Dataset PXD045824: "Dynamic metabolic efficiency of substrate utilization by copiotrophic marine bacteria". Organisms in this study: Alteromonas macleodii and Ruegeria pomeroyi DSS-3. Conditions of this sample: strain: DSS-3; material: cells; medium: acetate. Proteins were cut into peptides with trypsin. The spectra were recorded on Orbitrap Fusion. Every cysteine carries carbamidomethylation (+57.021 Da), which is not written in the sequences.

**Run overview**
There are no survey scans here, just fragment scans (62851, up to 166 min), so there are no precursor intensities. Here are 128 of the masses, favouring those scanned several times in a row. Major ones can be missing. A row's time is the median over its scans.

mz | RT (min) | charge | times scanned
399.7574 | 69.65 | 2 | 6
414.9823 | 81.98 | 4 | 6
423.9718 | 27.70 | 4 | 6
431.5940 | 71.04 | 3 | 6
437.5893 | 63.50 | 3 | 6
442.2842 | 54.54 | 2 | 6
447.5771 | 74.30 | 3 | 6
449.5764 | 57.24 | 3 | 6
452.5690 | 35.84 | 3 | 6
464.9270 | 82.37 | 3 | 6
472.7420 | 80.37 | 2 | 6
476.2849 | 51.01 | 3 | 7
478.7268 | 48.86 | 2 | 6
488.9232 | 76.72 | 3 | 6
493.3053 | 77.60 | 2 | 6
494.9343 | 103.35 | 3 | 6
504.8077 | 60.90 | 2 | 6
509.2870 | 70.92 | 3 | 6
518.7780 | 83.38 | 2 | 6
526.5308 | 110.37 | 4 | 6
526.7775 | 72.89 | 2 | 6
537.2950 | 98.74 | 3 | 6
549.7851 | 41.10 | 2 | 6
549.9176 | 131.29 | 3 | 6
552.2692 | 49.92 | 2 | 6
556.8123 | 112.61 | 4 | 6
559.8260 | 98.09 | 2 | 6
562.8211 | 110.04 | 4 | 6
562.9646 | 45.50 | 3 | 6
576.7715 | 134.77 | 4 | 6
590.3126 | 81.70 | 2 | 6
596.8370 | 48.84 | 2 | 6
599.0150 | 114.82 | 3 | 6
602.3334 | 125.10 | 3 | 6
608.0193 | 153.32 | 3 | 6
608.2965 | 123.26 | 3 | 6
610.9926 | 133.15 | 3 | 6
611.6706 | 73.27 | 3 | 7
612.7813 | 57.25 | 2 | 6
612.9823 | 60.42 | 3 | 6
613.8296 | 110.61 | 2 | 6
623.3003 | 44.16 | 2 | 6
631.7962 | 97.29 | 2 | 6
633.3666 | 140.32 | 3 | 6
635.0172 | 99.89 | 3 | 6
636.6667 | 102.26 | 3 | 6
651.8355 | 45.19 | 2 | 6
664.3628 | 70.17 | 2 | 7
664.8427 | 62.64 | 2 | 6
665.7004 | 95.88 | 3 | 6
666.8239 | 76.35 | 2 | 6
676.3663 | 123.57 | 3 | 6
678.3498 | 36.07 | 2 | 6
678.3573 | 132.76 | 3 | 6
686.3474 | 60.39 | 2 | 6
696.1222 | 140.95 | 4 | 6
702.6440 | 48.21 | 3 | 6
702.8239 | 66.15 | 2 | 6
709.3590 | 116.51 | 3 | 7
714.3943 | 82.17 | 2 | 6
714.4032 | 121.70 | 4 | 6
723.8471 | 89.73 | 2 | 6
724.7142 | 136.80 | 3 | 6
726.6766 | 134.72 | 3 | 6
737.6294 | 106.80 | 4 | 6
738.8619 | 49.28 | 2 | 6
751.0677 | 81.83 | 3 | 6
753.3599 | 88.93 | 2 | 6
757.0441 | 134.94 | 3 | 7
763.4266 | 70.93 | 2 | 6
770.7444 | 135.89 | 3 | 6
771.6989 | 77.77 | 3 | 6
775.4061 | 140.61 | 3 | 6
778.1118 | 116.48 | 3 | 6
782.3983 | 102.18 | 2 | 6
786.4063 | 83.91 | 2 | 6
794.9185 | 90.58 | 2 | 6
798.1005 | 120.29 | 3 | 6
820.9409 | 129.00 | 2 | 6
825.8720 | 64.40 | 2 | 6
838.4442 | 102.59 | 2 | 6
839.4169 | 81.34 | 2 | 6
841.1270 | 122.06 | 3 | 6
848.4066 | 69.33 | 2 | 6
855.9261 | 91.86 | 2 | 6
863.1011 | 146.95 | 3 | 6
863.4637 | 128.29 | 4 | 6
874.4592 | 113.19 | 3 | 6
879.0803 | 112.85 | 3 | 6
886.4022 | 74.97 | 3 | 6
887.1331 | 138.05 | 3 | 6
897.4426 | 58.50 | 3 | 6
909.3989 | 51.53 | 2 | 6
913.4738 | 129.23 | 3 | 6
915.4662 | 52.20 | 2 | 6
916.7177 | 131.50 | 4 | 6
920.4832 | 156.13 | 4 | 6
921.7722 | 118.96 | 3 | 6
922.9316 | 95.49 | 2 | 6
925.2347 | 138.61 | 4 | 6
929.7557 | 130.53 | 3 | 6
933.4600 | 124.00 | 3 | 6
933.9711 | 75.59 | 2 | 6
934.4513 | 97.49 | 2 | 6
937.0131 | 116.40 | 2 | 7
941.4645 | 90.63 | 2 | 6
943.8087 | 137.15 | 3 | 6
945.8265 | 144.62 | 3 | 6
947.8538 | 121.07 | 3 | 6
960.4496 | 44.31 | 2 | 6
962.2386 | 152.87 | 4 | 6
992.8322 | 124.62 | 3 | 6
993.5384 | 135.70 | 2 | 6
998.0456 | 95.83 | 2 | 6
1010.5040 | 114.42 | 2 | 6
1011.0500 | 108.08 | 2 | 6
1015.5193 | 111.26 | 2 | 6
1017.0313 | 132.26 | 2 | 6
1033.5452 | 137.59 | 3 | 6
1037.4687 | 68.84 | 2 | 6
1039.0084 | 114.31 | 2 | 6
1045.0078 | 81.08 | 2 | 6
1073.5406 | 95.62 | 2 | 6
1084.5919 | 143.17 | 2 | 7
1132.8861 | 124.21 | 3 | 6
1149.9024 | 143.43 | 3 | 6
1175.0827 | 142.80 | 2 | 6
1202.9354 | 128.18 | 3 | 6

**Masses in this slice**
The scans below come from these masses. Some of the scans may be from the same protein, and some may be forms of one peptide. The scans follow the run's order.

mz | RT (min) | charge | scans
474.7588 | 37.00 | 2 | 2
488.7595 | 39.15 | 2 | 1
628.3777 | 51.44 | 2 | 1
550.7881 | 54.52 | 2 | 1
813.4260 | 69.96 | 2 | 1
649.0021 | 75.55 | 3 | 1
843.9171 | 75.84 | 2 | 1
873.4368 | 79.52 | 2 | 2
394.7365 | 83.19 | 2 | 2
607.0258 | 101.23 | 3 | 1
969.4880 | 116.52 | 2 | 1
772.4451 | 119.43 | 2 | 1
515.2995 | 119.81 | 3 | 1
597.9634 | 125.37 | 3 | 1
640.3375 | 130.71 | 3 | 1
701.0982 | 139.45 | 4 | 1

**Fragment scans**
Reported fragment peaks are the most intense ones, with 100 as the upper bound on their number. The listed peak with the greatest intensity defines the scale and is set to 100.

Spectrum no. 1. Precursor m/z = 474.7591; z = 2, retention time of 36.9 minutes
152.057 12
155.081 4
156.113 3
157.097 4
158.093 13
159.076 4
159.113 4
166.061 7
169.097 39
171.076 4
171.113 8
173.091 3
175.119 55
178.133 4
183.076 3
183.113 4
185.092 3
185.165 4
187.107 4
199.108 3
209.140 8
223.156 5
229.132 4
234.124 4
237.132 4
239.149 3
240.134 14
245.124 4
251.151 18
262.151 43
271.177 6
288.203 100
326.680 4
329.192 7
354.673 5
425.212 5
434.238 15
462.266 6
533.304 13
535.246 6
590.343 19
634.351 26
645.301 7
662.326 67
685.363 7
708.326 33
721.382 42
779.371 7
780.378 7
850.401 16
Matched peaks: 158.093 y1-NH3, 175.119 y1, 245.124 y2-NH3, 262.151 y2, 462.266 y4, 533.304 y5, 634.351 y6, 721.382 y7
Proposed sequence: AGVSTATVSR, 0.99

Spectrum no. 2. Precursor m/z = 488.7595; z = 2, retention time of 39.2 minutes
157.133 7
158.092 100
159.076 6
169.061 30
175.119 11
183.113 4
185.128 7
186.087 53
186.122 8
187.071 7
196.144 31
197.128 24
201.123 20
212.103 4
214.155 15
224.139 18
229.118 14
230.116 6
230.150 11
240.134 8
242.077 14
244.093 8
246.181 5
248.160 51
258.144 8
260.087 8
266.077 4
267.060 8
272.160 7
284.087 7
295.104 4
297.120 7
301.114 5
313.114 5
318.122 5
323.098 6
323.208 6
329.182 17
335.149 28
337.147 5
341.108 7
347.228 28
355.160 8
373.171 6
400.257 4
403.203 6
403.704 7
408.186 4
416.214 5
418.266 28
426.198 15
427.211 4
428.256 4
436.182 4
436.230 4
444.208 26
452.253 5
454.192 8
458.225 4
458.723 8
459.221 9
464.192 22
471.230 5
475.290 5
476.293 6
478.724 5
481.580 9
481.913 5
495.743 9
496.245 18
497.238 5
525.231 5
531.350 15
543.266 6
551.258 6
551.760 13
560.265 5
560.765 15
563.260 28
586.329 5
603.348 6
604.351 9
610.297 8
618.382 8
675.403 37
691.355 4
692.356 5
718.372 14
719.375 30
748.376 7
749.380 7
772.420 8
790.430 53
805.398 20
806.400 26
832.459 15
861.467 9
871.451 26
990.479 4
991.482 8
Matched peaks: 158.092 a2, 169.061 b2-NH3, 186.087 b2, 230.150 y2-H2O, 240.134 int(GSL-H2O), 242.077 int(DGS-H2O), 244.093 int(ADG), 248.160 y2, 258.144 int(GSL), 260.087 int(DGS), 272.160 int(SLA), 284.087 b3-NH3, 301.114 b3, 329.182 int(GSLA), 341.108 b4-NH3, 347.228 y3, 373.171 int(DGSL), 400.257 y4-H2O, 418.266 y4, 531.350 y5, 618.382 y6, 675.403 y7, 772.420 y8-H2O, 790.430 y8, 861.467 y9
Proposed sequence: NADGSLAVTK as its M+1 isotope, 0.90
Probably mixed in: QLVEGQGGKVECR (3+), giving 175.119 y1, 335.149 y2, 464.192 y3, 563.260 y4, 691.355 y5, 748.376 y6, 805.398 y7, 990.479 y9

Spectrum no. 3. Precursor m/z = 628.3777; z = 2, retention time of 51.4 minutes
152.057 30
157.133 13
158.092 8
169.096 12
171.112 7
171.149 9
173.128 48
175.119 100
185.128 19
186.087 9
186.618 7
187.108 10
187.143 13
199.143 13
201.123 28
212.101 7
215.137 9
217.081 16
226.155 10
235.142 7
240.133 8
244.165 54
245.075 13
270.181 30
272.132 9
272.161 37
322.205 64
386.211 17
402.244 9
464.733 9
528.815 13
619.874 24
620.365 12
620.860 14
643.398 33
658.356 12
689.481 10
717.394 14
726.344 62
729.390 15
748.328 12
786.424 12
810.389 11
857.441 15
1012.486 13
Matched peaks: 157.133 int(IA-CO), 158.092 y1-NH3, 173.128 a2, 175.119 y1, 185.128 int(IA), 201.123 b2, 226.155 int(KP), 244.165 a3, 272.161 b3, 322.205 y5++, 643.398 y5
Proposed sequence: SIALLDKPSRR, 0.90

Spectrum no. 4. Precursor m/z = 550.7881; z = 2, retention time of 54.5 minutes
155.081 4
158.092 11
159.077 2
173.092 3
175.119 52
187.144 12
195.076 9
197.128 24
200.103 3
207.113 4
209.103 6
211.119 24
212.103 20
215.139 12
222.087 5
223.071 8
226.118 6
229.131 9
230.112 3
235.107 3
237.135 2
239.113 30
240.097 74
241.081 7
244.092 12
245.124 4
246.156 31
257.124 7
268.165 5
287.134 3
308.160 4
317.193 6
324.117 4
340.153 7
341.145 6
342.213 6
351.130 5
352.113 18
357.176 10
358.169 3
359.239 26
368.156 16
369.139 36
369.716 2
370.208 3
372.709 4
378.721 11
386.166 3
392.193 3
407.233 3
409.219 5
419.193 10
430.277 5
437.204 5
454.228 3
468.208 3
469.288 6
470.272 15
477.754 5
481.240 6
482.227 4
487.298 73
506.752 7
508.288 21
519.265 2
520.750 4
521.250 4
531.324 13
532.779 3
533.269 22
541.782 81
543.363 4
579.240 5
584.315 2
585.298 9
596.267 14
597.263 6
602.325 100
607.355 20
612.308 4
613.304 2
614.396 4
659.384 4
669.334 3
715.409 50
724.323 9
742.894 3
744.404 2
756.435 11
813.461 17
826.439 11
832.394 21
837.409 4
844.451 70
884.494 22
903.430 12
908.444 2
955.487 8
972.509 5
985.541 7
Matched peaks: 158.092 y1-NH3, 175.119 y1, 229.131 a2, 239.113 b2-H2O, 240.097 b2-NH3, 244.092 int(DQ), 246.156 y2, 257.124 b2, 342.213 y3-NH3, 357.176 int(IDQ), 358.169 a3, 359.239 y3, 368.156 b3-H2O, 369.139 b3-NH3, 386.166 b3, 469.288 y4-H2O, 470.272 y4-NH3, 477.754 y8-H2O++, 481.240 b4-H2O, 482.227 b4-NH3, 487.298 y4, 541.782 p-H2O++, 584.315 y5-H2O, 585.298 y5-NH3, 596.267 b5-H2O, 602.325 y5, 715.409 y6, 724.323 b6-H2O, 826.439 y7-H2O, 837.409 b7-H2O, 844.451 y7, 908.444 b8-H2O, 955.487 y8-NH3, 972.509 y8
Proposed sequence: QQEIDQLAR, 0.99
Probably mixed in: ITAGPQTLAAR (2+), giving 215.139 b2, 317.193 y3, 430.277 y4, 531.324 y5, 659.384 y6, 756.435 y7, 813.461 y8, 884.494 y9, 985.541 y10

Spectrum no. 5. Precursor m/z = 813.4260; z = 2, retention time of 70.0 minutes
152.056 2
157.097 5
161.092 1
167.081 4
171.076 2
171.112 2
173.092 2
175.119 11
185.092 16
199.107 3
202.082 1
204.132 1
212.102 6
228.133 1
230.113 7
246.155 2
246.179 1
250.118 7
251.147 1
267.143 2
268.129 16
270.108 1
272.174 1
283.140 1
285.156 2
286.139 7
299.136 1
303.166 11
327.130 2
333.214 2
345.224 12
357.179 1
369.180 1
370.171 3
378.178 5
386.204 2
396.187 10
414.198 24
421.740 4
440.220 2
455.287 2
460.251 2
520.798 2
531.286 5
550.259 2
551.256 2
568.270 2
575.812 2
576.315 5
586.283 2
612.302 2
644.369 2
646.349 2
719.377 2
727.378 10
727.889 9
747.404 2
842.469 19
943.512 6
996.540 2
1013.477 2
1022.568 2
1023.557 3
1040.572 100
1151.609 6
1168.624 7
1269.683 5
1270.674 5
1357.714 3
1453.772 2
Matched peaks: 157.097 int(PS-CO), 167.081 int(PS-H2O), 171.112 int(VA), 173.092 b2, 175.119 y1, 185.092 int(PS), 199.107 int(PT), 212.102 int(TQ-H2O), 230.113 int(TQ), 246.155 y2, 268.129 int(PST-H2O), 286.139 int(PST), 345.224 y3, 357.179 b4, 414.198 int(PSTQ), 421.740 y8++, 440.220 b5-H2O, 460.251 y4, 520.798 y10++, 531.286 y5, 568.270 b6-H2O, 575.812 y11-H2O++, 576.315 y11-NH3++, 586.283 b6, 612.302 int(PSTQPT), 644.369 y6, 727.378 y14++, 842.469 y8, 943.512 y9, 1022.568 y10-H2O, 1023.557 y10-NH3, 1040.572 y10, 1151.609 y11-NH3, 1168.624 y11, 1269.683 y12, 1453.772 y14
Proposed sequence: TAPSTQPTPTLADVAR, 0.99

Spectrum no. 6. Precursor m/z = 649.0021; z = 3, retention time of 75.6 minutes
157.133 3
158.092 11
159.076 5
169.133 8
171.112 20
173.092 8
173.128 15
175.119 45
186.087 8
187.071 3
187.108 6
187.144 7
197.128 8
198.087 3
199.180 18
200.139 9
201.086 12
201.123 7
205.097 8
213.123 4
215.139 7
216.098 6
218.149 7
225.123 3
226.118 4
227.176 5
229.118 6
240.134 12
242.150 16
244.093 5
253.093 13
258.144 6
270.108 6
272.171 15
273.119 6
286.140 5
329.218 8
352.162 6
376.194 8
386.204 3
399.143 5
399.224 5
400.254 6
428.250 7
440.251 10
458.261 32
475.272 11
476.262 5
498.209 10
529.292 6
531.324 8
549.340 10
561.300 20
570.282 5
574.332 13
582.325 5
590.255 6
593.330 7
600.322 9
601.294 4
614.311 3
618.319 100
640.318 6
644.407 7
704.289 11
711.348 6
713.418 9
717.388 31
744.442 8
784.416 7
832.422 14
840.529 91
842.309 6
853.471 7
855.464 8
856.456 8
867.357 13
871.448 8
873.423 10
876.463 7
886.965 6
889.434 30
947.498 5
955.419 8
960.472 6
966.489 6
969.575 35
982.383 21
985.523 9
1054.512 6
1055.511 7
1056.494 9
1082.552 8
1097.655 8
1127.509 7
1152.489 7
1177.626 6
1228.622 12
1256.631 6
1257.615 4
Matched peaks: 158.092 y1-NH3, 175.119 y1, 198.087 int(GGT-H2O), 200.139 b2, 216.098 int(GGT), 244.093 int(AGD), 273.119 y2-NH3, 386.204 y3-NH3, 400.254 a4, 428.250 b4, 561.300 y5, 582.325 b6-H2O, 601.294 y6-NH3, 618.319 y6, 713.418 b7, 717.388 y7, 832.422 y8, 853.471 b9-H2O, 889.434 y9, 960.472 y10, 985.523 b10, 1056.494 y11-H2O, 1228.622 b13
Proposed sequence: AKLDATLGTNAGDVGGTLDR, 0.99
Probably mixed in: SLKEPVLAIATR (2+), giving 201.123 b2, 329.218 b3, 458.261 b4, 531.324 y5, 644.407 y6, 840.529 y8, 969.575 y9

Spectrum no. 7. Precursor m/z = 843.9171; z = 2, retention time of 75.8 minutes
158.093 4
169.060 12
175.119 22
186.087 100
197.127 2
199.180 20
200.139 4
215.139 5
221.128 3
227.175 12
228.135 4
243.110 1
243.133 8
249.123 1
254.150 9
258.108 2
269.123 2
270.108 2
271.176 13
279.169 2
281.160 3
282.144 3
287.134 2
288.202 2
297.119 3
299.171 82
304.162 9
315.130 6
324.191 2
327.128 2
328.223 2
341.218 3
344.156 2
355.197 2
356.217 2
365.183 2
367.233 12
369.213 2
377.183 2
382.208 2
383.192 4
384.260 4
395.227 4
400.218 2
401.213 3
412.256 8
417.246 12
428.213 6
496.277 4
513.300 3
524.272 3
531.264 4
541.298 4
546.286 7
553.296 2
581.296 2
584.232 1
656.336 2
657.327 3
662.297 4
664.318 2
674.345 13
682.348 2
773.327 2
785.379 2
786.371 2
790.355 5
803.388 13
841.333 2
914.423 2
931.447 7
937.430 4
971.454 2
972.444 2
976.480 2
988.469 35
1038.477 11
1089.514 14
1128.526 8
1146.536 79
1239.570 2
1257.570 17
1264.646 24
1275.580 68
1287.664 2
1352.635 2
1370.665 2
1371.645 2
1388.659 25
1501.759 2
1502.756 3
Matched peaks: 158.093 a2, 169.060 b2-NH3, 175.119 y1, 186.087 b2, 199.180 int(LL-CO), 200.139 int(NL-CO), 215.139 int(LE-CO), 227.175 int(LL), 228.135 int(NL), 243.133 int(LE), 258.108 int(QE), 271.176 a3, 281.160 b3-H2O, 282.144 b3-NH3, 287.134 y2-NH3, 297.119 int(GQE-H2O), 299.171 b3, 304.162 y2, 315.130 int(GQE), 341.218 int(NLL), 344.156 int(GTGQ), 356.217 int(LLE), 384.260 a4, 395.227 b4-NH3, 400.218 y3-NH3, 412.256 b4, 417.246 y3, 513.300 a5, 524.272 b5-NH3, 541.298 b5, 546.286 y4, 581.296 b6-NH3, 656.336 y5-H2O, 674.345 y5, 785.379 y6-H2O, 803.388 y6, 914.423 y7-NH3, 931.447 y7, 988.469 y8, 1089.514 y9, 1128.526 y10-H2O, 1146.536 y10, 1257.570 y11-H2O, 1275.580 y11, 1370.665 y12-H2O, 1371.645 y12-NH3, 1388.659 y12, 1501.759 y13, 1502.756 y13 isotope
Proposed sequence: ANLLEGTGQEQELER, 0.99

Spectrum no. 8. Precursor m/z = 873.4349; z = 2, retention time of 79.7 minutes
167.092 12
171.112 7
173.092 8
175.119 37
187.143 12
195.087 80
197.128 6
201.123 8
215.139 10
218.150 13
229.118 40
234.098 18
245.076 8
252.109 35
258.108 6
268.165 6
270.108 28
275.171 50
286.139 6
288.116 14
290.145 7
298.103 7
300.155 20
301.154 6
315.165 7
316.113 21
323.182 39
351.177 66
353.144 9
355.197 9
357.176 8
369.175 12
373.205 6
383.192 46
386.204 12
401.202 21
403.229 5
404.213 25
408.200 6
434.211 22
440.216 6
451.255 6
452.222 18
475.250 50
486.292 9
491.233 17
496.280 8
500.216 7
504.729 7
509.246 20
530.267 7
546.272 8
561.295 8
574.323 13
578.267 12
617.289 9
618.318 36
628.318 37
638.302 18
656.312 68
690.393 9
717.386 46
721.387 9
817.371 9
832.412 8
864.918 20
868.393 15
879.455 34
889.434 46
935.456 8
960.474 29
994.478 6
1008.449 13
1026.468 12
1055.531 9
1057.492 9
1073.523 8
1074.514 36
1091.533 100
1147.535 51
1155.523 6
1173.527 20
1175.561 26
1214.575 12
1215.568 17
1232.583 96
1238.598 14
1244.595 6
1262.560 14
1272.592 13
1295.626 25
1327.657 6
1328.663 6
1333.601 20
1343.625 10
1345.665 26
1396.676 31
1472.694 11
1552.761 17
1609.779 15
Against scan 6, this peptide measures about 199.13 Da lighter. Recurring here: scan 6's y1, y5, y6, y7, y8, y9 and y10. Moved by the same mass: scan 6's b4 to 229.118 (b2 here).
Matched peaks: 175.119 y1, 201.123 a2, 229.118 b2, 270.108 int(DAT-H2O), 288.116 int(DAT), 290.145 y2, 300.155 b3, 315.165 int(VGGT), 373.205 a4, 383.192 b4-H2O, 386.204 y3-NH3, 401.202 b4, 403.229 y3, 496.280 b5-H2O, 561.295 y5, 618.318 y6, 717.386 y7, 832.412 y8, 864.918 p-NH3++, 889.434 y9, 960.474 y10, 1057.492 y11-NH3, 1074.514 y11, 1175.561 y12, 1214.575 y13-H2O, 1215.568 y13-H2O isotope, 1232.583 y13, 1327.657 y14-H2O, 1328.663 y14-H2O isotope, 1345.665 y14
Proposed sequence: LDATLGTNAGDVGGTLDR, 0.99
Probably mixed in: HGGVTGFPDGTFVAEGAK (2+), giving 195.087 b2, 218.150 y2, 252.109 b3, 275.171 y3, 351.177 b4, 404.213 y4, 452.222 b5, 475.250 y5, 509.246 b6, 656.312 b7, 721.387 y7, 868.393 b9, 879.455 y9, 994.478 y10, 1091.533 y11, 1173.527 b12, 1238.598 y12, 1272.592 b13, 1295.626 y13, 1343.625 b14, 1396.676 y14, 1552.761 y16, 1609.779 y17

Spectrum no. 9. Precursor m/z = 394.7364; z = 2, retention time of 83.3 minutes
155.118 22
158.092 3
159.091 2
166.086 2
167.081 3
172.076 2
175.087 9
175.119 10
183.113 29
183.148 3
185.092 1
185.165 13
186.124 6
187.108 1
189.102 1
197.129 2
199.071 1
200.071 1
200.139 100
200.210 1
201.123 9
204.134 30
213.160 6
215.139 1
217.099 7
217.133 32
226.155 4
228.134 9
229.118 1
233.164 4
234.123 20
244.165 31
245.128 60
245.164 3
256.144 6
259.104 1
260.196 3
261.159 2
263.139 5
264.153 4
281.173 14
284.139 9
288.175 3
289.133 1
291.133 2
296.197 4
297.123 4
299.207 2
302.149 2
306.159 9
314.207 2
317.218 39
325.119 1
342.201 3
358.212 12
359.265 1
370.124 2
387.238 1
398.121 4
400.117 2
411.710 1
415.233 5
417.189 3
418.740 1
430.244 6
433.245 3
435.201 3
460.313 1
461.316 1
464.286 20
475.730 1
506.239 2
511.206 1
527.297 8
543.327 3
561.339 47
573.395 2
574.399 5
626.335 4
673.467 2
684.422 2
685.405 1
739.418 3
Matched peaks: 186.124 y2-H2O, 187.108 y2-NH3, 200.139 a2, 204.134 y2, 228.134 b2, 281.173 y5++, 299.207 y3-H2O, 317.218 y3, 358.212 int(LPF), 415.233 int(PFIG), 464.286 y4, 561.339 y5
Proposed sequence: NLPFIGK, 0.95

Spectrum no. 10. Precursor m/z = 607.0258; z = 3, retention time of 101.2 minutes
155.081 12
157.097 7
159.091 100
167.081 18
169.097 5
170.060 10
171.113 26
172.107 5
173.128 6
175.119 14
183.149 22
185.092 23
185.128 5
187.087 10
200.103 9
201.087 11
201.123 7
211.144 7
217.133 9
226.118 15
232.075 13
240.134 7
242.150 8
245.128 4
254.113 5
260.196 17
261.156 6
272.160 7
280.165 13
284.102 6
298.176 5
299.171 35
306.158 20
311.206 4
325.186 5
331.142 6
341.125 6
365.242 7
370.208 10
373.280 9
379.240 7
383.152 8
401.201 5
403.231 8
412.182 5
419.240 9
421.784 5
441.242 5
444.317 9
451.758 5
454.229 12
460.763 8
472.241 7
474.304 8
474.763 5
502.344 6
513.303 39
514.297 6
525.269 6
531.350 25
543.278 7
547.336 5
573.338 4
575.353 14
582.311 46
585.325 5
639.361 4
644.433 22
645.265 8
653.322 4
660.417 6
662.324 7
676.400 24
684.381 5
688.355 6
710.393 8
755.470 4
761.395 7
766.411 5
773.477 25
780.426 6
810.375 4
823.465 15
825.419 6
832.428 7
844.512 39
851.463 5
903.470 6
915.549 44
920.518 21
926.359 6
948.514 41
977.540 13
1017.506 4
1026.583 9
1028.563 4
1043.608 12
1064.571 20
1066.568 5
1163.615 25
Matched peaks: 175.119 y1, 183.149 a2, 211.144 b2, 379.240 b7++, 474.763 y8++, 780.426 y6, 851.463 y7, 948.514 y8
Proposed sequence: PIKIPAHLPAYDILTR as its M+1 isotope, 0.50 / GFIKLTIIDAAESVTIK, 0.10
Probably mixed in: ACVADAGISGPFTTSLVR (3+), giving 232.075 b2, 331.142 b3, 474.304 y4, 575.353 y5, 645.265 b7, 676.400 y6, 823.465 y7, 920.518 y8, 977.540 y9, 1064.571 y10

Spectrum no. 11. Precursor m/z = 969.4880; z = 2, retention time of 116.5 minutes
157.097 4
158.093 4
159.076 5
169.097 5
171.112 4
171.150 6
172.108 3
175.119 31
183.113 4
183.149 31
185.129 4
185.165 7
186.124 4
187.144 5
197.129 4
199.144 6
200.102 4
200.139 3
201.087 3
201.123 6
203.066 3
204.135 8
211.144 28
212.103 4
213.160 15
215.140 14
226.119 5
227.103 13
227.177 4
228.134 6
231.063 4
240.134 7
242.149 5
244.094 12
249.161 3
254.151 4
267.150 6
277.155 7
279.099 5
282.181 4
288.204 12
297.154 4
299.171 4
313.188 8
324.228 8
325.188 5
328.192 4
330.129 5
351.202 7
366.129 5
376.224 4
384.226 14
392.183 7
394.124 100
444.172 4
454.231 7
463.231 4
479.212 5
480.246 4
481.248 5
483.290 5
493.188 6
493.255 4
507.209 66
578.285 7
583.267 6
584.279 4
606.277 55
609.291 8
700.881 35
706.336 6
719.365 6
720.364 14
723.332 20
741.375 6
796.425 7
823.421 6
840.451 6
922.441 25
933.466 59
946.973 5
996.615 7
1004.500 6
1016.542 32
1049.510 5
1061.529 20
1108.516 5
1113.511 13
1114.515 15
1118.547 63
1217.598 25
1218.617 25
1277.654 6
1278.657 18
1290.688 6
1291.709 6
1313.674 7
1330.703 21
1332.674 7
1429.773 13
Matched peaks: none
Proposed sequence: not identified
A peptide near this m/z would explain some peaks: DDYIVLVGGAPLNEEFGK (2+), giving 204.135 y2, 231.063 b2, 351.202 y3, 394.124 b3, 480.246 y4, 507.209 b4, 606.277 b5, 609.291 y5, 719.365 b6, 723.332 y6, 933.466 y8, 1004.500 y9, 1061.529 y10, 1118.547 y11, 1330.703 y13, 1429.773 y14

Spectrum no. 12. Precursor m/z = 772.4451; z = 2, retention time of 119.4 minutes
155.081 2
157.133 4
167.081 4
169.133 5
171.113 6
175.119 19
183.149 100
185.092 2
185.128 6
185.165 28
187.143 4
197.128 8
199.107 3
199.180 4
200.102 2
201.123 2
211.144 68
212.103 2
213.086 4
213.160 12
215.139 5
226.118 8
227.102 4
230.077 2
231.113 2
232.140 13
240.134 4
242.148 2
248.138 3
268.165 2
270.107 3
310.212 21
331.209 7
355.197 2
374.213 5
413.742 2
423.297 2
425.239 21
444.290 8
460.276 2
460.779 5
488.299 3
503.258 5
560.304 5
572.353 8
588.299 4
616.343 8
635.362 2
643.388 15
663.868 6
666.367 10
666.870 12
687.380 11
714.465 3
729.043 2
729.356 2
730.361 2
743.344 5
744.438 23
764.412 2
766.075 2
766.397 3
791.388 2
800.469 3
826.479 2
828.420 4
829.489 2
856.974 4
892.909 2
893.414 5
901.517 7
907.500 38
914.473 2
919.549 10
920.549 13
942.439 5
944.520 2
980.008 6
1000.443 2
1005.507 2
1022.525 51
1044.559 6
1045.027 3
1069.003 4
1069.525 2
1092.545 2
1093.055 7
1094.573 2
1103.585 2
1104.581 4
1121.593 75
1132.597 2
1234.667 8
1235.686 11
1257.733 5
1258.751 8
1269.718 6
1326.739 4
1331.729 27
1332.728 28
Matched peaks: 169.133 int(VP-CO), 175.119 y1, 183.149 int(PI-CO), 185.165 a2, 197.128 int(VP), 200.102 int(AQ), 211.144 int(PI), 213.160 b2, 232.140 y2, 242.148 int(QL), 310.212 b3, 331.209 y3, 423.297 b4, 425.239 int(PIVD), 444.290 y4, 503.258 y9-NH3++, 572.353 y5, 588.299 int(PIVDY), 643.388 y6, 666.367 y12++, 666.870 y12++ isotope, 744.438 y7, 907.500 y8, 1005.507 y9-NH3, 1022.525 y9, 1103.585 y10-H2O, 1121.593 y10, 1234.667 y11, 1331.729 y12, 1332.728 y12 isotope
Proposed sequence: IVPIVDYTAQLVGR, 0.99

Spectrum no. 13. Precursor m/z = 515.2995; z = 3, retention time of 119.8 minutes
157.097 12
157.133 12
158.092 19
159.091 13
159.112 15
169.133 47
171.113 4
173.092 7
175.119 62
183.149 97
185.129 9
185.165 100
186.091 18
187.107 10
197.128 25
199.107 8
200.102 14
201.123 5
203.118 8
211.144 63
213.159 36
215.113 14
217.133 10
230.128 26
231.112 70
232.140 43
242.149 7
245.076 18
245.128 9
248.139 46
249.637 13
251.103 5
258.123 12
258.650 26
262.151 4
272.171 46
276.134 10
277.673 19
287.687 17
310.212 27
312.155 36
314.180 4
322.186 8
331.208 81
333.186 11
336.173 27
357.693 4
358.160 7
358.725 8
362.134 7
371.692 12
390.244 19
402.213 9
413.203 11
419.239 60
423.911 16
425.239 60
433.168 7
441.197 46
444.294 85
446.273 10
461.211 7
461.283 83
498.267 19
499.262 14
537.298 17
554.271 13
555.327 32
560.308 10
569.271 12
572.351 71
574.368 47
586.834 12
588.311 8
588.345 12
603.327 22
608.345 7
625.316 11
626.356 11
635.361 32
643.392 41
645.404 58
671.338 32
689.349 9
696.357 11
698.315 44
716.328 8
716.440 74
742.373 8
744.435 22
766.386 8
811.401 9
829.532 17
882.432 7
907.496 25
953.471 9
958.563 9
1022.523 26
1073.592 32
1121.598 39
Same neutral mass as scan 12, at another charge and at about the same time. Recurring here: scan 12's y3, y4, y5, y6, y7, y8, y9 and y10.
Matched peaks: 158.092 y1-NH3, 175.119 y1, 185.165 a2, 213.159 b2, 215.113 y2-NH3, 232.140 y2, 310.212 b3, 314.180 y3-NH3, 331.208 y3, 425.239 int(PIVD), 444.294 y4, 555.327 y5-NH3, 572.351 y5, 626.356 y6-NH3, 643.392 y6, 689.349 int(PIVDYT), 744.435 y7, 907.496 y8, 1022.523 y9, 1121.598 y10
Proposed sequence: IVPIVDYTAQLVGR, 0.99
Probably mixed in: QFPVDEIAALASRK (3+), giving 276.134 b2, 390.244 y3, 461.283 y4, 574.368 y5, 645.404 y6, 716.328 b6, 716.440 y7, 958.563 y9, 1073.592 y10

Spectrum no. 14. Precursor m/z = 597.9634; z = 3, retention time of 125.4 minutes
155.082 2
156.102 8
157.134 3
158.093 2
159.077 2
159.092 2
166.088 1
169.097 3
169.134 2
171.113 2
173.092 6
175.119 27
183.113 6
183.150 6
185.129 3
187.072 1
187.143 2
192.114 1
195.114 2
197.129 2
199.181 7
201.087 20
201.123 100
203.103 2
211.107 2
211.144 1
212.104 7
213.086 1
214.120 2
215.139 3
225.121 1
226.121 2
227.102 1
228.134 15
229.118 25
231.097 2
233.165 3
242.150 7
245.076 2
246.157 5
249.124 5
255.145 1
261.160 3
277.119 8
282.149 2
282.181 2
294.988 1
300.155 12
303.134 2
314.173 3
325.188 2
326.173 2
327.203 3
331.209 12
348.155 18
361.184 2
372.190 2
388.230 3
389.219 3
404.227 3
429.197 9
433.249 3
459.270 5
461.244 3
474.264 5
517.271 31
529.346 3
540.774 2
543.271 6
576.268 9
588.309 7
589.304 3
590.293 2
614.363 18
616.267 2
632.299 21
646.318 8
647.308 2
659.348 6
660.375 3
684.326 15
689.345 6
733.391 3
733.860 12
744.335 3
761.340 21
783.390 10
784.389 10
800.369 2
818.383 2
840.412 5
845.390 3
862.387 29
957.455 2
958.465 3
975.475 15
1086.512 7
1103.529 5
Matched peaks: 157.134 int(IA-CO), 158.093 y1-NH3, 159.077 int(GE-CO), 173.092 int(AE-CO), 175.119 y1, 185.129 int(IA), 187.072 int(GE), 187.143 int(LT-CO), 197.129 int(LT-H2O), 201.087 int(AE), 201.123 a2, 203.103 int(TE-CO), 211.107 b2-H2O, 213.086 int(TE-H2O), 215.139 int(LT), 229.118 b2, 231.097 int(TE), 233.165 int(FL-CO), 242.150 int(LQ), 245.076 int(ED), 249.124 int(EF-CO), 261.160 int(FL), 277.119 int(EF), 300.155 b3, 331.209 y3, 348.155 int(AEF), 389.219 int(FLQ), 429.197 b4, 517.271 y5, 576.268 b5, 632.299 y6, 689.345 b6, 761.340 y7, 862.387 y8, 957.455 y9-H2O, 975.475 y9, 1086.512 y10-NH3, 1103.529 y10
Proposed sequence: DIAEFLQLTEDGEGVR, 0.99

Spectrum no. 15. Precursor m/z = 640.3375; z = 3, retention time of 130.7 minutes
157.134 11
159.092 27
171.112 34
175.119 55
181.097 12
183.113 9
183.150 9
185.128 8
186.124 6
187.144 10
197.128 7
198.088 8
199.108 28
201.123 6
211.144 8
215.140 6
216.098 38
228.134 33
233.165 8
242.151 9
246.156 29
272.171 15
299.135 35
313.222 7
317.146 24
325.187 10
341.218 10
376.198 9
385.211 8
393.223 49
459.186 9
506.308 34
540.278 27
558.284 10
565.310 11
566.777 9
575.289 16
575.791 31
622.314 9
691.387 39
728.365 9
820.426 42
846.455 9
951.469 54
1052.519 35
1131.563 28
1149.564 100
Matched peaks: 157.134 int(AI-CO), 171.112 int(IG), 175.119 y1, 181.097 int(PT-H2O), 183.150 int(IP-CO), 185.128 int(AI), 187.144 int(TI-CO), 197.128 int(TI-H2O), 198.088 b2-H2O, 199.108 int(PT), 211.144 int(IP), 215.140 int(TI), 216.098 b2, 228.134 int(GAV), 242.151 int(IGA), 246.156 y2, 299.135 b3-H2O, 317.146 b3, 341.218 int(IGAV), 376.198 y3-NH3, 393.223 y3, 506.308 y4, 540.278 b6-H2O, 558.284 b6, 566.777 y10-NH3++, 575.289 y10++, 691.387 y6, 820.426 y7, 951.469 y8, 1052.519 y9, 1131.563 y10-H2O, 1149.564 y10
Proposed sequence: TNTIGAVIPTMENAIFAR, 0.99

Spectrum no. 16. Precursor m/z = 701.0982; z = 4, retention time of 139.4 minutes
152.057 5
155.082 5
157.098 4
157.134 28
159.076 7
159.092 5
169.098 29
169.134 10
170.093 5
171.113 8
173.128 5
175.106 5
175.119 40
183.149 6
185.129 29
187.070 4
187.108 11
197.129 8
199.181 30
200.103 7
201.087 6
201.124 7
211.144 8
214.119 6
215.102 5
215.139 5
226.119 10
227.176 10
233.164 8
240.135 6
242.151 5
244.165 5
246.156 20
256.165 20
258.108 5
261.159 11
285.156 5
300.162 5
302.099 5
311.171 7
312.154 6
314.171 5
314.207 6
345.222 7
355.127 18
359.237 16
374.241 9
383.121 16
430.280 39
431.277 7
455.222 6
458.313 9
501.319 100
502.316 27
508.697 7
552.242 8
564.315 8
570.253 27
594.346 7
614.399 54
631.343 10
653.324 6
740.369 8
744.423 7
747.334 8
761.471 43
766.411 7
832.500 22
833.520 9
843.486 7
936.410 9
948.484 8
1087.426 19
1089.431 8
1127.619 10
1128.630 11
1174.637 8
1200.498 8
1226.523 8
Matched peaks: none
Proposed sequence: no reliable match

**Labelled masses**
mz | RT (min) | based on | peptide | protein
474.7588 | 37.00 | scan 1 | AGVSTATVSR | hpsR
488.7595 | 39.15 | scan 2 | NADGSLAVTK as its M+1 isotope | sodB
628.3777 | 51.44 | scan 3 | SIALLDKPSRR | hpt
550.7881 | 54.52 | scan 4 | QQEIDQLAR | hrcA
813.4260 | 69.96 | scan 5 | TAPSTQPTPTLADVAR | hpsR
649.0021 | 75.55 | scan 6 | AKLDATLGTNAGDVGGTLDR | hrcA
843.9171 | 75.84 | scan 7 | ANLLEGTGQEQELER | hrcA
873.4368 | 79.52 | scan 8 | LDATLGTNAGDVGGTLDR | hrcA
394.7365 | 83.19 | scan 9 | NLPFIGK | hpt
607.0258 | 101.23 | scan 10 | PIKIPAHLPAYDILTR as its M+1 isotope (uncertain) | metAA, if the peptide is right
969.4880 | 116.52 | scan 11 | unknown | -
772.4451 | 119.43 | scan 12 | IVPIVDYTAQLVGR | hrcA
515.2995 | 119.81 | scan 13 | IVPIVDYTAQLVGR | hrcA
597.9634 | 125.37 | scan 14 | DIAEFLQLTEDGEGVR | hrcA
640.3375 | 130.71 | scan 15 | TNTIGAVIPTMENAIFAR | hpsR
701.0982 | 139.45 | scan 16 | unknown | -

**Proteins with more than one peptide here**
- Scans 1, 5 and 15: 3 peptides of Transcriptional regulator, LacI family (hpsR, Q5LVV5). These scans cover residues 2-17, 19-28 and 67-84 of its 342 residues.
- Scans 3 and 9: 2 peptides of Hypoxanthine phosphoribosyltransferase (hpt, Q5LRM8). These scans cover residues 127-137 and 168-174 of its 180 residues.
- Scans 4, 6, 7, 8, 12, 13 and 14: 6 peptides of Heat-inducible transcription repressor HrcA (hrcA, Q5LWF5). These scans cover residues 99-118, 213-221, 247-261, 274-289 and 335-348 of its 354 residues.